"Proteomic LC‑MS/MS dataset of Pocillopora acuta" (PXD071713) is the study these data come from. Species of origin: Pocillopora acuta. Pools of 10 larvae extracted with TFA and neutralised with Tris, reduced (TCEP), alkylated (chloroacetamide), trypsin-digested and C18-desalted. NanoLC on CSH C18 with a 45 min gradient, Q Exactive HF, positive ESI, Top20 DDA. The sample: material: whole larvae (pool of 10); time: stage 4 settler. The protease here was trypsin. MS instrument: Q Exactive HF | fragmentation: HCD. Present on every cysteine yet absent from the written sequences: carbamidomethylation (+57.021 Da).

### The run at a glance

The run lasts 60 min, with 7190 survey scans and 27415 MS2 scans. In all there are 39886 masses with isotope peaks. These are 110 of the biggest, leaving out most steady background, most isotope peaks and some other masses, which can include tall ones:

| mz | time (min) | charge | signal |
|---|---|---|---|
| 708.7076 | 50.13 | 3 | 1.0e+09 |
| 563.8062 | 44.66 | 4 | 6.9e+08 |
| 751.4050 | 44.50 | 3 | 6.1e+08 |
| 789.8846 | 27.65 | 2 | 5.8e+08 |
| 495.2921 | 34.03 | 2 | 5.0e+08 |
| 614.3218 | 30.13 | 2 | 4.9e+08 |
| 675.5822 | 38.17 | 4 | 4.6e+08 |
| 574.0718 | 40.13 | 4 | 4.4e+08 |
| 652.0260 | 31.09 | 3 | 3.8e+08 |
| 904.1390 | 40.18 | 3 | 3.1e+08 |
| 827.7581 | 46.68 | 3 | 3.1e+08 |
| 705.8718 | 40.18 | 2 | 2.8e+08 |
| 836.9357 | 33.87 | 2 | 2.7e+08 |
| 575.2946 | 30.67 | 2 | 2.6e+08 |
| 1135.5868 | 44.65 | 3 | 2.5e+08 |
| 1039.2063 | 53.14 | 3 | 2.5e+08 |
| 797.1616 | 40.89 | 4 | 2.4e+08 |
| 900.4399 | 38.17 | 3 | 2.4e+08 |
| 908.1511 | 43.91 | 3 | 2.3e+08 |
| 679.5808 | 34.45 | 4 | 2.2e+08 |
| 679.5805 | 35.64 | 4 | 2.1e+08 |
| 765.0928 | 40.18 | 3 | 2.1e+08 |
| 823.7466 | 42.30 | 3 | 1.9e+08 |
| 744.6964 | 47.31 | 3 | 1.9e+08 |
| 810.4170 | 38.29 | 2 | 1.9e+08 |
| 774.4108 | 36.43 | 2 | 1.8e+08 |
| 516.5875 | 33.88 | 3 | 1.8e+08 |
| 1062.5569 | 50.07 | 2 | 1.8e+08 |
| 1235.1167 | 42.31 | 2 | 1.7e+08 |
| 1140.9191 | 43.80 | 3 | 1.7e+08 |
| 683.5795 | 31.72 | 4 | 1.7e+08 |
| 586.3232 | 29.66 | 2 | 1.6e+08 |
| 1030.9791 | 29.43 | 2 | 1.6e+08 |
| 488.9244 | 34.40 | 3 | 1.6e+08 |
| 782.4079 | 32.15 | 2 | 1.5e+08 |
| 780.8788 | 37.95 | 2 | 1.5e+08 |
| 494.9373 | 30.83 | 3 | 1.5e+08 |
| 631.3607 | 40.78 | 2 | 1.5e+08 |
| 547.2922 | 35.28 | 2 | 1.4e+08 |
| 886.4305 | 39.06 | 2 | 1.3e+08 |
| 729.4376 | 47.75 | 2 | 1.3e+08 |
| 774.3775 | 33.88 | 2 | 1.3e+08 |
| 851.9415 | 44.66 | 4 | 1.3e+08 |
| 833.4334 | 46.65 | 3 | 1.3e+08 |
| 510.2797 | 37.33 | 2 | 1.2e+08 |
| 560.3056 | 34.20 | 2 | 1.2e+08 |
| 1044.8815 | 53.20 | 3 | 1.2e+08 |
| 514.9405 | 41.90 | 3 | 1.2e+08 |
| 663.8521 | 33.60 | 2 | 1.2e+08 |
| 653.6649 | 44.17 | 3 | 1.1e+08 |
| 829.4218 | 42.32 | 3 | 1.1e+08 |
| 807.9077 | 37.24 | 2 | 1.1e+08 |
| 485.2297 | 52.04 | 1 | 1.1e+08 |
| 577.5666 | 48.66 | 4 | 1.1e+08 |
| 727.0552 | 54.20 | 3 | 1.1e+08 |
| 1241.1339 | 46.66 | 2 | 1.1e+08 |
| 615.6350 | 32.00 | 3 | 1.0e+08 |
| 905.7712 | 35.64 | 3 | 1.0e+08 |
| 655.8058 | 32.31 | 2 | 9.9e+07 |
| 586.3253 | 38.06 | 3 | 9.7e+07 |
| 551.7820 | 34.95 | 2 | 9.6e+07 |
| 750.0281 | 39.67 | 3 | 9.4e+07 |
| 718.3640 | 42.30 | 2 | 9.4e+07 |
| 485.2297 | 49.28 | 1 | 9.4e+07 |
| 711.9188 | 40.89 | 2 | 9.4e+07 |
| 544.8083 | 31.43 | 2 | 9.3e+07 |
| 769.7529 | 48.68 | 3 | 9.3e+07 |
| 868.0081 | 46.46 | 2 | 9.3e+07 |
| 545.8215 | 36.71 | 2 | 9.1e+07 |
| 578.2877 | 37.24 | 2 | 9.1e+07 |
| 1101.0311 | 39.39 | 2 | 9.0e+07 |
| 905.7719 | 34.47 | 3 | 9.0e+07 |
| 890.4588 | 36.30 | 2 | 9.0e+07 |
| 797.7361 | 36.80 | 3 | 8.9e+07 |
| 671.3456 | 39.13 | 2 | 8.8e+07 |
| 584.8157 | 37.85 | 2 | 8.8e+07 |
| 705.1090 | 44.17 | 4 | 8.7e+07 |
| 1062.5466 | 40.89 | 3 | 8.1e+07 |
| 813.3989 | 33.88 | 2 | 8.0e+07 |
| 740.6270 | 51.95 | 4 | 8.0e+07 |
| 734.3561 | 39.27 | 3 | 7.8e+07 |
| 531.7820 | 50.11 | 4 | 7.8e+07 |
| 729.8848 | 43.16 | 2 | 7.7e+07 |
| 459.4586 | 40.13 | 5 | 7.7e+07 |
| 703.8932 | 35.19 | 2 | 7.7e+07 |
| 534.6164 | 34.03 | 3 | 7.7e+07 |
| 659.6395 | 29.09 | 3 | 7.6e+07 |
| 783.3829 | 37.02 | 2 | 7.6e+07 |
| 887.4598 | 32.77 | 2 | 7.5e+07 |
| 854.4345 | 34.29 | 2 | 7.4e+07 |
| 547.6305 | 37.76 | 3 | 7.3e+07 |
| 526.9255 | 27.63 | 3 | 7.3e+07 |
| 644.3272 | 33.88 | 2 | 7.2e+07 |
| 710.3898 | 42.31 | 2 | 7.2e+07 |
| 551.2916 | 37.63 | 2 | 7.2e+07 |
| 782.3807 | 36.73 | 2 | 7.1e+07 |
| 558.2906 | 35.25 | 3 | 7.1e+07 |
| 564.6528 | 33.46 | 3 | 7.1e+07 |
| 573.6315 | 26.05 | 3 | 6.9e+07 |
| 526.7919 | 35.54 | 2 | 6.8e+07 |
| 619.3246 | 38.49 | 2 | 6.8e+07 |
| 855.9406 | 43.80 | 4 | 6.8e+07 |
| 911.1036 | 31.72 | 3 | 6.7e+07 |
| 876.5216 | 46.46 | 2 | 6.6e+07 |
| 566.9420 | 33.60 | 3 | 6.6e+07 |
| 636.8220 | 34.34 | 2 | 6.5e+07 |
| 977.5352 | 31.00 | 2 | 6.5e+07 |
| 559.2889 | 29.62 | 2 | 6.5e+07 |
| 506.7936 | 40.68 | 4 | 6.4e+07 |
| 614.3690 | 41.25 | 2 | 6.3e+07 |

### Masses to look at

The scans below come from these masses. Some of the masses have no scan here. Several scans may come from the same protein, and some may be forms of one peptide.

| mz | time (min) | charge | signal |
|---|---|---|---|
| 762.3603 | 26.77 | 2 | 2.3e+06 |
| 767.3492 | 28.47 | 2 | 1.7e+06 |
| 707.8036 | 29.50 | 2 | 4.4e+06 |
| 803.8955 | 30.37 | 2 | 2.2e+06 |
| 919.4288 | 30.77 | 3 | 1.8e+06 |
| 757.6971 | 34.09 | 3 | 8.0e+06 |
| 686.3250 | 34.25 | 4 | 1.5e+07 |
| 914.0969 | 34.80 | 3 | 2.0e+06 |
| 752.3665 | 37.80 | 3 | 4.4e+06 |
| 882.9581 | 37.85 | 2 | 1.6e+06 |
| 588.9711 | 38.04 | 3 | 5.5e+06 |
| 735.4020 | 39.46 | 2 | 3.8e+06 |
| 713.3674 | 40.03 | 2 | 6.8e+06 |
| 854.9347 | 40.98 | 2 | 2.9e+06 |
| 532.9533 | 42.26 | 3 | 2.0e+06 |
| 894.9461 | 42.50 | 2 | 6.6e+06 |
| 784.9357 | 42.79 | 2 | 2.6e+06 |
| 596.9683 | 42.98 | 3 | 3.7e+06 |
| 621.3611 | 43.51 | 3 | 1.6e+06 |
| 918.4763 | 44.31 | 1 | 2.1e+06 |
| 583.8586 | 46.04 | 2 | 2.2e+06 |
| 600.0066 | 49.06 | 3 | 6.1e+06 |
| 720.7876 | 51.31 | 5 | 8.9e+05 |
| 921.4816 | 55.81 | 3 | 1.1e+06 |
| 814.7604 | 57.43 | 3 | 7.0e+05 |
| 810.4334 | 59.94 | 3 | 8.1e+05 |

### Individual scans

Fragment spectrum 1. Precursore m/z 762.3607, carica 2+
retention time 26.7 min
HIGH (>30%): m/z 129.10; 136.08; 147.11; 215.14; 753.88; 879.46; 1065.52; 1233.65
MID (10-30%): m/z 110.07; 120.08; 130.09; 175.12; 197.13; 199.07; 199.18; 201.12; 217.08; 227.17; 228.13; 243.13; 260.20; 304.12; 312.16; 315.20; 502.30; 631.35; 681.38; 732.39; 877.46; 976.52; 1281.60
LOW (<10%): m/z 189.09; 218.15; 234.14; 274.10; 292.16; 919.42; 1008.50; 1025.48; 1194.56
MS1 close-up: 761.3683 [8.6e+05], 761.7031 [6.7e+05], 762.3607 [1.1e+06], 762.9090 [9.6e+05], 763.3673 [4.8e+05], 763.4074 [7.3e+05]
Peptide call: ELSEGEFTEGANIK
Probability correct: 0.90
Runners-up: nothing close
From: Enoyl reductase (ER) domain-containing protein (PMEA_00022880, A0AAU9XFJ5, Pocillopora meandrina)
Annotation: imm(F) at 120.08; y1-H2O+ at 129.10; y1-NH3+ at 130.09; y1+ at 147.11; internal-SE-CO at 189.09; internal-SE-H2O at 199.07; internal-LS at 201.12; a2+ at 215.14; internal-SE at 217.08; internal-NI at 228.13; b2+ at 243.13; y2+ at 260.20; internal-SEG at 274.10; b3-H2O+ at 312.16; y5+ at 502.30; y6+ at 631.35; y7+ at 732.39; y8+ at 879.46; y9+ at 1008.50; y10+ at 1065.52; y11+ at 1194.56; y12+ at 1281.60

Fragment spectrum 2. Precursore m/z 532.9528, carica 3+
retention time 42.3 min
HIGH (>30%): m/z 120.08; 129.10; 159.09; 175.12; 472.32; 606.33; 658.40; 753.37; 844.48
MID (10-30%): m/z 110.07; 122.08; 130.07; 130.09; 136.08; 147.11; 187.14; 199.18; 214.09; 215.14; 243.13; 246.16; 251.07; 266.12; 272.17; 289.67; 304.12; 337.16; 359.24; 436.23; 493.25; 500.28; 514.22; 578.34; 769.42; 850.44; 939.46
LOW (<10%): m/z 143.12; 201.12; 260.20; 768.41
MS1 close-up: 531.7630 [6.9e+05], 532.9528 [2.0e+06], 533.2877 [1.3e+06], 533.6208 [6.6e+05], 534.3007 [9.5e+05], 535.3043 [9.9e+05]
Peptide call: GAHAVGLM[+15.9949]WWLLAR
Probability correct: 0.99
Runners-up: nothing close
From: Small ribosomal subunit protein uS2 (pdam_00005398, A0A3M6U3T6, Pocillopora damicornis)
Annotation: imm(H) at 110.07; imm(W) at 159.09; y1+ at 175.12; y2+ at 246.16; b3+ at 266.12; b4+ at 337.16; y3+ at 359.24; b5+ at 436.23; y4+ at 472.32; b6+ at 493.25; b7+ at 606.33; y5+ at 658.40; b8+ at 753.37; y6+ at 844.48; b9+ at 939.46

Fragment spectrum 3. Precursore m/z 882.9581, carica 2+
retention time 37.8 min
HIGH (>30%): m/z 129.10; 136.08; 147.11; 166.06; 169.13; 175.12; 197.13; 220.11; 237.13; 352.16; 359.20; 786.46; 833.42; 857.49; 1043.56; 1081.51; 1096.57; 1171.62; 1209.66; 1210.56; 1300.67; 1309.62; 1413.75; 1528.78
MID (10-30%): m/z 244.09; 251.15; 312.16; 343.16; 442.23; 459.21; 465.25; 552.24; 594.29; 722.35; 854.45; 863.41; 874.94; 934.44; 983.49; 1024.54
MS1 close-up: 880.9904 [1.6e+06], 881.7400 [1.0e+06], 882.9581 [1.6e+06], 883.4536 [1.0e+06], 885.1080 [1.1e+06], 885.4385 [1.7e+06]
Peptide call: VHDIEQWASNLLPSR
Probability correct: 0.99
Runners-up: nothing close
From: 40S ribosomal protein S15a (pdam_00000557, A0A3M6TYB3, Pocillopora damicornis)
Annotation: y1+ at 175.12; b2+ at 237.13; b3+ at 352.16; y3+ at 359.20; b4+ at 465.25; b5+ at 594.29; b6+ at 722.35; y14++ at 833.42; y8+ at 857.49; y9+ at 1043.56; y10+ at 1171.62; y11+ at 1300.67; y12+ at 1413.75; y13+ at 1528.78

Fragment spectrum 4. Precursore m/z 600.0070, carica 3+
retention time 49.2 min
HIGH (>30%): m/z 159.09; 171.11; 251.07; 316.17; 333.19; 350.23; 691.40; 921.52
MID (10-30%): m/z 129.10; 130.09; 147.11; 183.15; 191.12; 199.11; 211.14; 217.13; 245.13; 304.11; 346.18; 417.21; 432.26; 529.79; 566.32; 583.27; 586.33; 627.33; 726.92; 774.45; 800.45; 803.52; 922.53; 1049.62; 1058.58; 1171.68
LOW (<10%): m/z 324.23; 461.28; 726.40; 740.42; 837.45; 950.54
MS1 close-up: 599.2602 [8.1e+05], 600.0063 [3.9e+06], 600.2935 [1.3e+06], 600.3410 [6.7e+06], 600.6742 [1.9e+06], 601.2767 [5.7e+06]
Peptide call: TPFAPILHFTQIVWK
Probability correct: 0.99
Runners-up: nothing close
From: ShKT domain-containing protein (pdam_00002424, A0A3M6USJ8, Pocillopora damicornis)
Annotation: y1-H2O+ at 129.10; y1-NH3+ at 130.09; y1+ at 147.11; imm(W) at 159.09; a2+ at 171.11; internal-PI-CO at 183.15; b2+ at 199.11; internal-PI at 211.14; internal-PF-CO at 217.13; internal-PF at 245.13; y2-NH3+ at 316.17; internal-PIL at 324.23; y2+ at 333.19; b3+ at 346.18; b4+ at 417.21; y3+ at 432.26; y8++ at 529.79; y14+++ at 566.32; y9++ at 586.33; b11++ at 627.33; y11++ at 691.40; y12++ at 726.92; y6+ at 774.45; y13++ at 800.45; y7+ at 921.52; y8+ at 1058.58

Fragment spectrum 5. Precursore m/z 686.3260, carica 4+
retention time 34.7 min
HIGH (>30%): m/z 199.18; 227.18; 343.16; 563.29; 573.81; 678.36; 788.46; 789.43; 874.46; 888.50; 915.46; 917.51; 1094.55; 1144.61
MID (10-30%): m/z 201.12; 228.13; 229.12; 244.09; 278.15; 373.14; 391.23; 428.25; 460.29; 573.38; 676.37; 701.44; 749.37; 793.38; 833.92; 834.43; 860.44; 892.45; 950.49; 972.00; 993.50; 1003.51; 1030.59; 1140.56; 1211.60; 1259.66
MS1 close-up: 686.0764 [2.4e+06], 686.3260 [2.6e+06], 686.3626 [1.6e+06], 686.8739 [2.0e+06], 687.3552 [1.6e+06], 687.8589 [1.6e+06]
Peptide call: ESFDQFDLDKNGHITTSEIGEVMK as its M+2 isotope
Probability correct: 0.75
Runners-up: ESFDQFDLDKN[+0.9840]GHITTSEIGEVMK as its M+1 isotope, 0.15
From: Plastin-2 (pdam_00000738, A0A3M6TVE8, Pocillopora damicornis)
Annotation, taking the likeliest candidate: y2+ at 278.15; y5+ at 563.29; y6+ at 676.37; y14-H2O++ at 749.37; y8+ at 892.45; y9+ at 993.50; y10+ at 1094.55

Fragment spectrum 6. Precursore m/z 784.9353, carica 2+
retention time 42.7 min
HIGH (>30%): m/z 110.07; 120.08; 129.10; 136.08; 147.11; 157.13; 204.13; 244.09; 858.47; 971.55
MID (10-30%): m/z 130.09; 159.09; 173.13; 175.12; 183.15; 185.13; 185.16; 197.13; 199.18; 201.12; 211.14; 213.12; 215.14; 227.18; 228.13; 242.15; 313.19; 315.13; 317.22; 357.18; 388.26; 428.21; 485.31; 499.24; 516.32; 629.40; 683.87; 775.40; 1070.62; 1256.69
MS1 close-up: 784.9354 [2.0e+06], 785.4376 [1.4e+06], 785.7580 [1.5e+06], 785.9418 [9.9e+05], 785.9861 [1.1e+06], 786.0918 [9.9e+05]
Peptide call: AIQDAVLNDLQALGK
Probability correct: 0.99
Runners-up: nothing close
From: long-chain-fatty-acid--CoA ligase (pdam_00007999, A0A3M6U5A2, Pocillopora damicornis)
Annotation: y1-H2O+ at 129.10; y1-NH3+ at 130.09; y1+ at 147.11; a2+ at 157.13; b2+ at 185.13; y2+ at 204.13; internal-LN at 228.13; internal-IQ at 242.15; internal-QD at 244.09; b3+ at 313.19; internal-QDA at 315.13; y3+ at 317.22; internal-IQD at 357.18; y4+ at 388.26; b4+ at 428.21; y5+ at 516.32; y6+ at 629.40; y13-H2O++ at 683.87; y8+ at 858.47; y9+ at 971.55; y10+ at 1070.62; y12+ at 1256.69

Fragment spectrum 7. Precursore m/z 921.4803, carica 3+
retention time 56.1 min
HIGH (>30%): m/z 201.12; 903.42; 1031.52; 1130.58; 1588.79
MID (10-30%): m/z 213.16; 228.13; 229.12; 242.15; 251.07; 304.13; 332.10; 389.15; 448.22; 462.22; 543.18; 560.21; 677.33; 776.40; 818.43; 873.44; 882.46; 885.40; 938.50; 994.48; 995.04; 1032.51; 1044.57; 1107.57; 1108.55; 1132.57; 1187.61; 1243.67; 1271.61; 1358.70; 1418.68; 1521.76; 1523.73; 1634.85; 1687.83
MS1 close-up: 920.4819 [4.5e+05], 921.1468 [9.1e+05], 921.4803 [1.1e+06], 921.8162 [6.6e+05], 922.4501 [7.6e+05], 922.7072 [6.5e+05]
Peptide call: DLCNGLVLLQLYDIVKPGSVDWDK as its M+2 isotope
Probability correct: 0.95
Runners-up: nothing close
From: Plastin-2 (pdam_00000738, A0A3M6TVE8, Pocillopora damicornis)
Annotation: a2+ at 201.12; internal-LV at 213.16; b2+ at 229.12; internal-LQ at 242.15; internal-CNG at 332.10; b3+ at 389.15; y3+ at 448.22; b5-NH3+ at 543.18; b5+ at 560.21; y15-NH3++ at 873.44; y8-H2O+ at 885.40; y8+ at 903.42; y16++ at 938.50; y17++ at 995.04; y9+ at 1031.52; y18++ at 1044.57; y10+ at 1130.58; y11+ at 1243.67; y12+ at 1358.70; y13+ at 1521.76; y14+ at 1634.85

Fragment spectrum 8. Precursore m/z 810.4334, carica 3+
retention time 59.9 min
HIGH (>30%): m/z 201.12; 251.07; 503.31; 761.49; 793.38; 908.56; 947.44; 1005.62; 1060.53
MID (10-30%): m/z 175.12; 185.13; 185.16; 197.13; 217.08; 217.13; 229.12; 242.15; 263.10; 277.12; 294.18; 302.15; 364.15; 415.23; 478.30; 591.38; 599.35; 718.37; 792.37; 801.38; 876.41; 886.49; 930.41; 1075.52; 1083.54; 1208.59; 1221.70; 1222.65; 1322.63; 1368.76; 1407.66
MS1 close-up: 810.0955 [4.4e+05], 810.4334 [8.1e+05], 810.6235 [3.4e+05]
Peptide call: LKFEEDDAIFDTPFGIIALFK
Probability correct: 0.90
Runners-up: nothing close
From: LolA-like domain-containing protein (pdam_00020410, A0A3M6UWP3, Pocillopora damicornis)
Annotation: y2+ at 294.18; internal-PFG at 302.15; internal-FDT at 364.15; internal-PFGI at 415.23; y4+ at 478.30; y9++ at 503.31; y5+ at 591.38; internal-PFGIIA at 599.35; y7+ at 761.49; y8+ at 908.56; b8-H2O+ at 930.41; y9+ at 1005.62; b10+ at 1208.59; y11+ at 1221.70; y12+ at 1368.76; b12-NH3+ at 1407.66

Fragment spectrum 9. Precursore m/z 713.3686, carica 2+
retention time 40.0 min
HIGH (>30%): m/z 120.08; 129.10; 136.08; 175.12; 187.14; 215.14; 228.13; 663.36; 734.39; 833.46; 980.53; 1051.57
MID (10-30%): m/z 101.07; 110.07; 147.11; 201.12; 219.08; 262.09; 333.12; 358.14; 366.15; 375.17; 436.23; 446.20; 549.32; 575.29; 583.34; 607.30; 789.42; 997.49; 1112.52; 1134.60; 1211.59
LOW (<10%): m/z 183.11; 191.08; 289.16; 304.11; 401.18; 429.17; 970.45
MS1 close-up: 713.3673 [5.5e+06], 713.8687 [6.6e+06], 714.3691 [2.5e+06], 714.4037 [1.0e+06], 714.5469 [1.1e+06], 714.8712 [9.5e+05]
Peptide call: LNM[+15.9949]AFVANLFNR
Probability correct: 0.99
Runners-up: nothing close
From: Plastin-2 (pdam_00000738, A0A3M6TVE8, Pocillopora damicornis)
Annotation: imm(F) at 120.08; y1+ at 175.12; internal-M[+15.9949]A-CO at 191.08; internal-M[+15.9949]A at 219.08; b2+ at 228.13; internal-NM[+15.9949] at 262.09; y2+ at 289.16; internal-NM[+15.9949]A at 333.12; b3-NH3+ at 358.14; internal-M[+15.9949]AF at 366.15; b3+ at 375.17; y3+ at 436.23; b4+ at 446.20; y4+ at 549.32; y5+ at 663.36; y6+ at 734.39; y7+ at 833.46; y8+ at 980.53; y9+ at 1051.57; y10-CH4SO+ at 1134.60

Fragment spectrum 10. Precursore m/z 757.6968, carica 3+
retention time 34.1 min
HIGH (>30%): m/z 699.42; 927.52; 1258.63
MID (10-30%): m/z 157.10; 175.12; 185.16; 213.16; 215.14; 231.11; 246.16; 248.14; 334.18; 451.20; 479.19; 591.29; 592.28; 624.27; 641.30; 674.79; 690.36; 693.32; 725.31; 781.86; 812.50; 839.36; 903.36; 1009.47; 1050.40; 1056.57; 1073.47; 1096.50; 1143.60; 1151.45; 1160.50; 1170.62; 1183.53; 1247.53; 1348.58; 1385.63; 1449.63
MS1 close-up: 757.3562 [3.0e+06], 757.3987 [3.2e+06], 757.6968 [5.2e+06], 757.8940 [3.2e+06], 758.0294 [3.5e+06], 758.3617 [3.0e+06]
Peptide call: QFGYLVITTSSGIM[+15.9949]DHEEAR as its M+1 isotope
Probability correct: 0.99
Runners-up: nothing close
From: 40S ribosomal protein S15a (pdam_00000557, A0A3M6TYB3, Pocillopora damicornis)
Annotation: y1+ at 175.12; y2+ at 246.16; a2+ at 248.14; internal-GYL at 334.18; b4-NH3+ at 479.19; b5-H2O+ at 591.29; b5-NH3+ at 592.28; y11++ at 624.27; y5+ at 641.30; y12++ at 674.79; b6-H2O+ at 690.36; y13-CH4SO++ at 693.32; y13++ at 725.31; y14++ at 781.86; y7-CH4SO+ at 839.36; y7+ at 903.36; y9-CH4SO+ at 1009.47; y9+ at 1073.47; y10-CH4SO+ at 1096.50; y10+ at 1160.50; y11-CH4SO+ at 1183.53; y11+ at 1247.53; y12+ at 1348.58; y13-CH4SO+ at 1385.63; y13+ at 1449.63

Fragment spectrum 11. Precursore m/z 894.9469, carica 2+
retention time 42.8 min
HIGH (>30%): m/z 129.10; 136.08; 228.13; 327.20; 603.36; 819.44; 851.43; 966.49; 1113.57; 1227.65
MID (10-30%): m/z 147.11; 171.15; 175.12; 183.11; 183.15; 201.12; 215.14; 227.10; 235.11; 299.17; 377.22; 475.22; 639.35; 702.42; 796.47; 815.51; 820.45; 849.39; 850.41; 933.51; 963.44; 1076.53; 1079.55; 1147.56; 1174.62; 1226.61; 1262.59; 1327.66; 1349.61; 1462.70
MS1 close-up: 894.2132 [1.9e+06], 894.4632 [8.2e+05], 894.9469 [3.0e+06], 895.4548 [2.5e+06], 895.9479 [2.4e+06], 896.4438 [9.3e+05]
Peptide call: INVLSDALNSICNAER
Probability correct: 0.99
Runners-up: nothing close
From: 40S ribosomal protein S15a (pdam_00000557, A0A3M6TYB3, Pocillopora damicornis)
Annotation: y1+ at 175.12; b2+ at 228.13; internal-ALN at 299.17; b3+ at 327.20; y7+ at 849.39; y8+ at 963.44; y9+ at 1076.53; y10+ at 1147.56; y11+ at 1262.59; y12+ at 1349.61; y13+ at 1462.70

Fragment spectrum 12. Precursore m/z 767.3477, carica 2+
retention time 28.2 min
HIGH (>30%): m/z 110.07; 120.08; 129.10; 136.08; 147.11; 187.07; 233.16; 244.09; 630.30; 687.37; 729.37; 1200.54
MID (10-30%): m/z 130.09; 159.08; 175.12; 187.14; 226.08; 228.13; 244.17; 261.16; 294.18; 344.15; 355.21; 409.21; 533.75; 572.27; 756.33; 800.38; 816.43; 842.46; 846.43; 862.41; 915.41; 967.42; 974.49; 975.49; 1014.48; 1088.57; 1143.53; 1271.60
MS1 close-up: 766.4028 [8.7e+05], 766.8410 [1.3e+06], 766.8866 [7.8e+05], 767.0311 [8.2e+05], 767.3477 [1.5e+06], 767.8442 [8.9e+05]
Peptide call: SSSAGEVDEVYDFK as its M+1 isotope
Probability correct: 0.99
Runners-up: nothing close
From: BRICHOS domain-containing protein (pdam_00007524, A0A3M6TGN4, Pocillopora damicornis)
Annotation: imm(F) at 120.08; y1-H2O+ at 129.10; y1-NH3+ at 130.09; imm(Y) at 136.08; y1+ at 147.11; b3-H2O+ at 244.09; y2+ at 294.18; internal-EVD at 344.15; y3+ at 409.21; y4+ at 572.27; y6+ at 800.38; y7+ at 915.41; y8+ at 1014.48; y10+ at 1200.54

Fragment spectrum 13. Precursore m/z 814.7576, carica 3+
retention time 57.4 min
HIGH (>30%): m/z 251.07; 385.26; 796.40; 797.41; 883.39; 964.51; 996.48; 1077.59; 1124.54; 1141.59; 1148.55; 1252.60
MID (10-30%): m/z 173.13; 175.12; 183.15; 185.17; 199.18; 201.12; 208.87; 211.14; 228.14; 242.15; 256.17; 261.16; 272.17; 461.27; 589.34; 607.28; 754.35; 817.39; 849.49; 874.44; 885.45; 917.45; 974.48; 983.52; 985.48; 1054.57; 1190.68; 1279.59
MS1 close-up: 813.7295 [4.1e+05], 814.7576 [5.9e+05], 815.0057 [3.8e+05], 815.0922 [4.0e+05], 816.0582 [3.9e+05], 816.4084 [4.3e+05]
Peptide call: RFSTDFELQQLLDFIQTVNK
Probability correct: 0.99
Runners-up: nothing close
From: Aminopeptidase (pdam_00010542, A0A3M6V5E0, Pocillopora damicornis)
Annotation: internal-TV-CO at 173.13; internal-TV at 201.12; internal-LQ at 242.15; y2+ at 261.16; y4+ at 461.27; y5+ at 589.34; b5+ at 607.28; b6+ at 754.35; b13++ at 797.41; y7+ at 849.49; b7+ at 883.39; y8+ at 964.51; b8+ at 996.48; y9+ at 1077.59; b9+ at 1124.54; y10+ at 1190.68; b10+ at 1252.60

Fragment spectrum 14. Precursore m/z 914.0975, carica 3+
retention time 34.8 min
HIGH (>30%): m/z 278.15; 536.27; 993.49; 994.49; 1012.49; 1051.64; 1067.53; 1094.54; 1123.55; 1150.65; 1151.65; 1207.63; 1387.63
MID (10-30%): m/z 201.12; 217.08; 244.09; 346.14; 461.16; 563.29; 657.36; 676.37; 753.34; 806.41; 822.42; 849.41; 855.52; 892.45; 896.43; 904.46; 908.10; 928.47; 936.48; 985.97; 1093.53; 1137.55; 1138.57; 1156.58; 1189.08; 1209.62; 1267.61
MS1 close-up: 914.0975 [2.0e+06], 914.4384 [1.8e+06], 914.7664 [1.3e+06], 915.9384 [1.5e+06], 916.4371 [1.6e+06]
Peptide call: ESFDQFDLDKNGHITTSEIGEVMK
Probability correct: 0.99
Runners-up: nothing close
From: Plastin-2 (pdam_00000738, A0A3M6TVE8, Pocillopora damicornis)
Annotation: b2+ at 217.08; internal-DQ at 244.09; y2+ at 278.15; b3-H2O+ at 346.14; b4-H2O+ at 461.16; y5+ at 563.29; y6+ at 676.37; y15++ at 822.42; y8+ at 892.45; precursor-H2O+++ at 908.10; y17++ at 936.48; y9+ at 993.49; y9+ isotope at 994.49; y19++ at 1067.53; y10+ at 1094.54; y21++ at 1189.08; y11+ at 1207.63

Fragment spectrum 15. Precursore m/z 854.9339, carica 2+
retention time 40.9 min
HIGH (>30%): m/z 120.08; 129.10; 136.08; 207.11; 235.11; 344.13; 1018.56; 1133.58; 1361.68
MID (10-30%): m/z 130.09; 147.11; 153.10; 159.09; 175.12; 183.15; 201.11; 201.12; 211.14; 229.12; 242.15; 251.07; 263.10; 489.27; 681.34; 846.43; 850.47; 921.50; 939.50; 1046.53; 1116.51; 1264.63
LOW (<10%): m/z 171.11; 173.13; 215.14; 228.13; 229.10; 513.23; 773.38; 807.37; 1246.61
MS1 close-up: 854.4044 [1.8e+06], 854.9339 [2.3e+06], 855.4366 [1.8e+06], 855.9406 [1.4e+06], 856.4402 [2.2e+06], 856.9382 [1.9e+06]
Peptide call: AYLPMDPATQDLFVK
Probability correct: 0.99
Runners-up: nothing close
From: Plastin-2 (pdam_00000738, A0A3M6TVE8, Pocillopora damicornis)
Annotation: imm(F) at 120.08; y1-H2O+ at 129.10; y1-NH3+ at 130.09; imm(Y) at 136.08; y1+ at 147.11; internal-LP-CO at 183.15; internal-PM-CO at 201.11; a2+ at 207.11; internal-LP at 211.14; internal-PM at 229.10; b2+ at 235.11; internal-PMD at 344.13; internal-PATQD at 513.23; y12++ at 681.34; precursor-NH3++ at 846.43; y7+ at 850.47; y8+ at 921.50; y9+ at 1018.56; y10+ at 1133.58; y11-H2O+ at 1246.61; y11+ at 1264.63; y12+ at 1361.68

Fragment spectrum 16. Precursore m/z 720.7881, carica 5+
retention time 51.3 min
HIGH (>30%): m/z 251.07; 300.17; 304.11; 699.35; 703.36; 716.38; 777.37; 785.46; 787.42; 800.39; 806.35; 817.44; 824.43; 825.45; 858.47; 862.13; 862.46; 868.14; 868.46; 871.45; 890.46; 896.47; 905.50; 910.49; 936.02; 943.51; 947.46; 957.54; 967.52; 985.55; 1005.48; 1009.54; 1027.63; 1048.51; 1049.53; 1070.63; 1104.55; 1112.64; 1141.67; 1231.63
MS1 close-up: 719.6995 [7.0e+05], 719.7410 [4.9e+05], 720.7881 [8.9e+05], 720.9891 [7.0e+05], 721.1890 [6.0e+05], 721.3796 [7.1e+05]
Peptide call: unknown

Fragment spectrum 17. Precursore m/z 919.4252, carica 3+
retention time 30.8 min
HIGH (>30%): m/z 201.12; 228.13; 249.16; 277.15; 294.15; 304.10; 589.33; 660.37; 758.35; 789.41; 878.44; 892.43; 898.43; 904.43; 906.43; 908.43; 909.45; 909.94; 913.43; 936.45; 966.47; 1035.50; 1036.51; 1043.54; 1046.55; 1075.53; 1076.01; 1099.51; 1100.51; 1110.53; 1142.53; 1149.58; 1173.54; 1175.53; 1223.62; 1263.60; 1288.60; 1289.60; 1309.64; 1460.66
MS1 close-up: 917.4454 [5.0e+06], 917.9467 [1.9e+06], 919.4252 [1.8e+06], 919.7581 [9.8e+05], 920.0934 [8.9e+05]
Compared with scan 14, the neutral mass is about 15.98 Da heavier. Moved by the same mass, divided by the ion's charge: scan 14's y8+ to 908.43, y10+ to 1110.53, y11+ to 1223.62, y19++ to 1075.53.
Peptide call: ESFDQFDLDKNGHITTSEIGEVM[+15.9949]K
Probability correct: 0.60
Runners-up: nothing close
From: Plastin-2 (pdam_00000738, A0A3M6TVE8, Pocillopora damicornis), if the peptide is right
Annotation: y2+ at 294.15; y8+ at 908.43; precursor-H2O+++ at 913.43; y19++ at 1075.53; y10+ at 1110.53; b21-H2O++ at 1173.54; y11+ at 1223.62

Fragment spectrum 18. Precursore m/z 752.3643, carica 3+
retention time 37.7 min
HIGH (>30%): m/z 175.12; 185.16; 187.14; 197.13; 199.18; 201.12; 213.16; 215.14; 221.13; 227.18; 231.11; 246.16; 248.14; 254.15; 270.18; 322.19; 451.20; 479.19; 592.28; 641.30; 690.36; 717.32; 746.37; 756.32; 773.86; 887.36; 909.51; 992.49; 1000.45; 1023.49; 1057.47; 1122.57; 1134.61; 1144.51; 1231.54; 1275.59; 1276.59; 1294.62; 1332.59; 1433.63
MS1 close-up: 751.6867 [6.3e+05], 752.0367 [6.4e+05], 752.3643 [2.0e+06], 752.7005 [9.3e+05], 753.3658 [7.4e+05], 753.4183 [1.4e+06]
Peptide call: QFGYLVITTSSGIMDHEEAR as its M+1 isotope
Probability correct: 0.98
Runners-up: nothing close
From: 40S ribosomal protein S15a (pdam_00000557, A0A3M6TYB3, Pocillopora damicornis)
Annotation: y1+ at 175.12; internal-LV-CO at 185.16; internal-IT-CO at 187.14; internal-IT-H2O at 197.13; internal-LV at 213.16; internal-IT at 215.14; y2+ at 246.16; a2+ at 248.14; b4-NH3+ at 479.19; b5-NH3+ at 592.28; y5+ at 641.30; b6-H2O+ at 690.36; y13++ at 717.32; y6+ at 756.32; y14++ at 773.86; y7+ at 887.36; y8+ at 1000.45; y9+ at 1057.47; y10+ at 1144.51; y11+ at 1231.54; y12+ at 1332.59; y13+ at 1433.63

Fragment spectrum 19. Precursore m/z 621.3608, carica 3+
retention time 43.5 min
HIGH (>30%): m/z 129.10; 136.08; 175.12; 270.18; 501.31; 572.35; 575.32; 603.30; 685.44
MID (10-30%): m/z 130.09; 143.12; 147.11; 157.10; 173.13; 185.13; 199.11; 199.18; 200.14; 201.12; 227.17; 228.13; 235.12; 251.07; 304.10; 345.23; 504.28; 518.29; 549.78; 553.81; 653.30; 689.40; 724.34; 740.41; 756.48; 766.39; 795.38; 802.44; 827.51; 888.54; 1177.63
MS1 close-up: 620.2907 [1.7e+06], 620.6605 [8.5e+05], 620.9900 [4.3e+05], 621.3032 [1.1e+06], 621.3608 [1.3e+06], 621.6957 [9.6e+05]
Peptide call: GVIIPHSALM[+15.9949]AAIAGVIGR
Probability correct: 0.99
Runners-up: nothing close
From: long-chain-fatty-acid--CoA ligase (pdam_00007999, A0A3M6U5A2, Pocillopora damicornis)
Annotation: a2+ at 129.10; b2+ at 157.10; y1+ at 175.12; internal-AL at 185.13; internal-II-CO at 199.18; internal-II at 227.17; internal-AGV at 228.13; internal-PH at 235.12; b3+ at 270.18; y3+ at 345.23; y5+ at 501.31; b10++ at 518.29; b11++ at 553.81; y6+ at 572.35; y7+ at 685.44; y15++ at 740.41; y8+ at 756.48; y9+ at 827.51; b9+ at 888.54; b12+ at 1177.63

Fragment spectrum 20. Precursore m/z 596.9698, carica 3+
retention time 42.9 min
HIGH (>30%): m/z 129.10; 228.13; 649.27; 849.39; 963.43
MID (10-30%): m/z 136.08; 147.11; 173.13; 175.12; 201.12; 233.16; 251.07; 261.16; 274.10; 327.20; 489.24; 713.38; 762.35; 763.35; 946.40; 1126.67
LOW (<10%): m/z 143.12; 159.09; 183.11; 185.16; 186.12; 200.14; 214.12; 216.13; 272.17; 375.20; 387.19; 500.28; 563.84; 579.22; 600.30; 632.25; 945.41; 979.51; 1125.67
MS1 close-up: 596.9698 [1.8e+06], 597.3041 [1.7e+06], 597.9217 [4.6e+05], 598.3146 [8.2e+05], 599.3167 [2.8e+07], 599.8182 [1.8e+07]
The same neutral mass as scan 11, at another charge and at about the same time. Shared peaks include scan 11's b2+, b3+, y1+, y7+ and y8+.
Peptide call: INVLSDALNSICNAER
Probability correct: 0.99
Runners-up: nothing close
From: 40S ribosomal protein S15a (pdam_00000557, A0A3M6TYB3, Pocillopora damicornis)
Annotation: internal-LS-CO at 173.13; y1+ at 175.12; internal-LS-H2O at 183.11; internal-NV-CO at 186.12; a2+ at 200.14; internal-LS at 201.12; internal-NV at 214.12; b2+ at 228.13; internal-SDA at 274.10; b3+ at 327.20; y3+ at 375.20; internal-LSDA at 387.19; y4+ at 489.24; y5-NH3+ at 632.25; y5+ at 649.27; b7+ at 713.38; y6+ at 762.35; y7+ at 849.39; y8-NH3+ at 946.40; y8+ at 963.43

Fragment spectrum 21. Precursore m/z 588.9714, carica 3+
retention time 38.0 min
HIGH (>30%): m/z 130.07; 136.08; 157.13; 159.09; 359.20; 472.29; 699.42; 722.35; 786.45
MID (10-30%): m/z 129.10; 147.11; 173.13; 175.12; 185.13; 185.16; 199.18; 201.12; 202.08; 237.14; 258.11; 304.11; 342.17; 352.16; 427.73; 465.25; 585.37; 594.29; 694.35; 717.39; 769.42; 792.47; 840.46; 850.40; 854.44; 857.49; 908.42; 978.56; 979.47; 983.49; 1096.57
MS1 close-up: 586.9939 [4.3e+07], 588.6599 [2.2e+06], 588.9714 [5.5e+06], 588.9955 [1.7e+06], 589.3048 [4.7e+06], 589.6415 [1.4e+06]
Same neutral mass as scan 3, at another charge and at about the same time. Recurring here: scan 3's b2+, b3+, b4+, b5+, b6+, y1+, y3+ and y8+.
Peptide call: VHDIEQWASNLLPSR
Probability correct: 0.99
Runners-up: nothing close
From: 40S ribosomal protein S15a (pdam_00000557, A0A3M6TYB3, Pocillopora damicornis)
Annotation: imm(W) at 159.09; y1+ at 175.12; internal-SN at 202.08; b2+ at 237.14; internal-EQ at 258.11; y3-NH3+ at 342.17; b3+ at 352.16; y3+ at 359.20; b4+ at 465.25; y4+ at 472.29; y5+ at 585.37; b5+ at 594.29; a6+ at 694.35; y6+ at 699.42; b6+ at 722.35; y7-NH3+ at 769.42; y7+ at 786.45; y8-NH3+ at 840.46; y8+ at 857.49; b7+ at 908.42; b8+ at 979.47
Likely interfering peptide: AIEQIILEHSDILNR [z=3] - b2+ at 185.13; y6+ at 717.39; y7+ at 854.44; y8+ at 983.49; y9+ at 1096.57

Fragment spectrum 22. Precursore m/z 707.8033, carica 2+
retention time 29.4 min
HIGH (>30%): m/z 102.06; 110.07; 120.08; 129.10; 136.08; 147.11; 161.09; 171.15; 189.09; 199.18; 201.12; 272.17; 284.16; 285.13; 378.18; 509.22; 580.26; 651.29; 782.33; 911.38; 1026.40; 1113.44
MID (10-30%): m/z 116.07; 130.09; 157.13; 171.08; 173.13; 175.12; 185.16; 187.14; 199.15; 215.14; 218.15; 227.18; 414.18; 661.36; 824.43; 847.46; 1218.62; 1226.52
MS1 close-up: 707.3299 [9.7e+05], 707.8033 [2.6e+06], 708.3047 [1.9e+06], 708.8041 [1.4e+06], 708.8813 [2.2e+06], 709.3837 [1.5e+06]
Peptide call: STLSDEMAAMCAK
Probability correct: 0.99
Runners-up: nothing close
From: BRICHOS domain-containing protein (pdam_00007524, A0A3M6TGN4, Pocillopora damicornis)
Annotation: imm(E) at 102.06; y1-H2O+ at 129.10; y1-NH3+ at 130.09; y1+ at 147.11; a2+ at 161.09; b2-H2O+ at 171.08; internal-TL-CO at 187.14; b2+ at 189.09; y2-NH3+ at 201.12; internal-TL at 215.14; y2+ at 218.15; b3-H2O+ at 284.16; y3+ at 378.18; y4+ at 509.22; y5+ at 580.26; y6+ at 651.29; y7+ at 782.33; y8+ at 911.38; y9+ at 1026.40; y10+ at 1113.44; y11+ at 1226.52

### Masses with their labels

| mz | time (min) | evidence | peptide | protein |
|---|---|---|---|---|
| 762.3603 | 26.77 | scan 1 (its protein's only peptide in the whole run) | ELSEGEFTEGANIK | Enoyl reductase (ER) domain-containing protein (A0AAU9XFJ5) (rests on one peptide) |
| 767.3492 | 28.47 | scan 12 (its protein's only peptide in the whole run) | SSSAGEVDEVYDFK as its M+1 isotope | BRICHOS domain-containing protein (A0A3M6TGN4) (rests on one peptide) |
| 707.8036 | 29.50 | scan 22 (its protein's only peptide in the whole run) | STLSDEMAAMCAK | BRICHOS domain-containing protein (A0A3M6TGN4) (rests on one peptide) |
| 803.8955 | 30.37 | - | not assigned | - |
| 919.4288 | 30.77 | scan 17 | ESFDQFDLDKNGHITTSEIGEVM[+15.9949]K (uncertain) | Plastin-2 (A0A3M6TVE8), if the peptide is right |
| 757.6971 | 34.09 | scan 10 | QFGYLVITTSSGIM[+15.9949]DHEEAR as its M+1 isotope | 40S ribosomal protein S15a (A0A3M6TYB3) |
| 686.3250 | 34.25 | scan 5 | ESFDQFDLDKNGHITTSEIGEVMK as its M+2 isotope (uncertain) | Plastin-2 (A0A3M6TVE8) |
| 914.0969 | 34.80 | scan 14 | ESFDQFDLDKNGHITTSEIGEVMK | Plastin-2 (A0A3M6TVE8) |
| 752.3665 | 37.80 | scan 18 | QFGYLVITTSSGIMDHEEAR as its M+1 isotope | 40S ribosomal protein S15a (A0A3M6TYB3) |
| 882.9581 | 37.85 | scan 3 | VHDIEQWASNLLPSR | 40S ribosomal protein S15a (A0A3M6TYB3) |
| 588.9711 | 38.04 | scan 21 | VHDIEQWASNLLPSR | 40S ribosomal protein S15a (A0A3M6TYB3) |
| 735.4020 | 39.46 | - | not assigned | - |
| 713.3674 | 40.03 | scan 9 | LNM[+15.9949]AFVANLFNR | Plastin-2 (A0A3M6TVE8) |
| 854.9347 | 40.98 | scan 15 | AYLPMDPATQDLFVK | Plastin-2 (A0A3M6TVE8) |
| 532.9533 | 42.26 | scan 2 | GAHAVGLM[+15.9949]WWLLAR | Small ribosomal subunit protein uS2 (A0A3M6U3T6) |
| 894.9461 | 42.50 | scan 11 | INVLSDALNSICNAER | 40S ribosomal protein S15a (A0A3M6TYB3) |
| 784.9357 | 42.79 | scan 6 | AIQDAVLNDLQALGK | long-chain-fatty-acid--CoA ligase (A0A3M6U5A2) |
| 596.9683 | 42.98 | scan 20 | INVLSDALNSICNAER | 40S ribosomal protein S15a (A0A3M6TYB3) |
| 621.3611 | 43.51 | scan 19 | GVIIPHSALM[+15.9949]AAIAGVIGR | long-chain-fatty-acid--CoA ligase (A0A3M6U5A2) |
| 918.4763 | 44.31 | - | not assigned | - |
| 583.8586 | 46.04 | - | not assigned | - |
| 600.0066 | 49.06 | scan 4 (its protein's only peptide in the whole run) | TPFAPILHFTQIVWK | ShKT domain-containing protein (A0A3M6USJ8) (rests on one peptide) |
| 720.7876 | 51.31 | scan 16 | not assigned | - |
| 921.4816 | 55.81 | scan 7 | DLCNGLVLLQLYDIVKPGSVDWDK as its M+2 isotope | Plastin-2 (A0A3M6TVE8) |
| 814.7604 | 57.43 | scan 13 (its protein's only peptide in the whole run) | RFSTDFELQQLLDFIQTVNK | Aminopeptidase (A0A3M6V5E0) (rests on one peptide) |
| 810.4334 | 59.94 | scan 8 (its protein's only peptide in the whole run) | LKFEEDDAIFDTPFGIIALFK | LolA-like domain-containing protein (A0A3M6UWP3) (rests on one peptide) |

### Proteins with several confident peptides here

- Scans 3, 10, 11, 18, 20 and 21: 3 peptides of 40S ribosomal protein S15a (pdam_00000557, A0A3M6TYB3, Pocillopora damicornis). These scans cover residues 4-19 and 83-117 of its 130 residues.
- Scans 5, 7, 9, 14 and 15: 4 peptides of Plastin-2 (pdam_00000738, A0A3M6TVE8, Pocillopora damicornis). These scans cover residues 16-39, 139-153, 356-367 and 414-437 of its 622 residues. Scan 17 may belong here too.
- Scans 6 and 19: 2 peptides of long-chain-fatty-acid--CoA ligase (pdam_00007999, A0A3M6U5A2, Pocillopora damicornis). These scans cover residues 289-307 and 648-662 of its 714 residues.
- Scans 12 and 22: 2 peptides of BRICHOS domain-containing protein (pdam_00007524, A0A3M6TGN4, Pocillopora damicornis). These scans cover residues 69-82 and 144-156 of its 224 residues.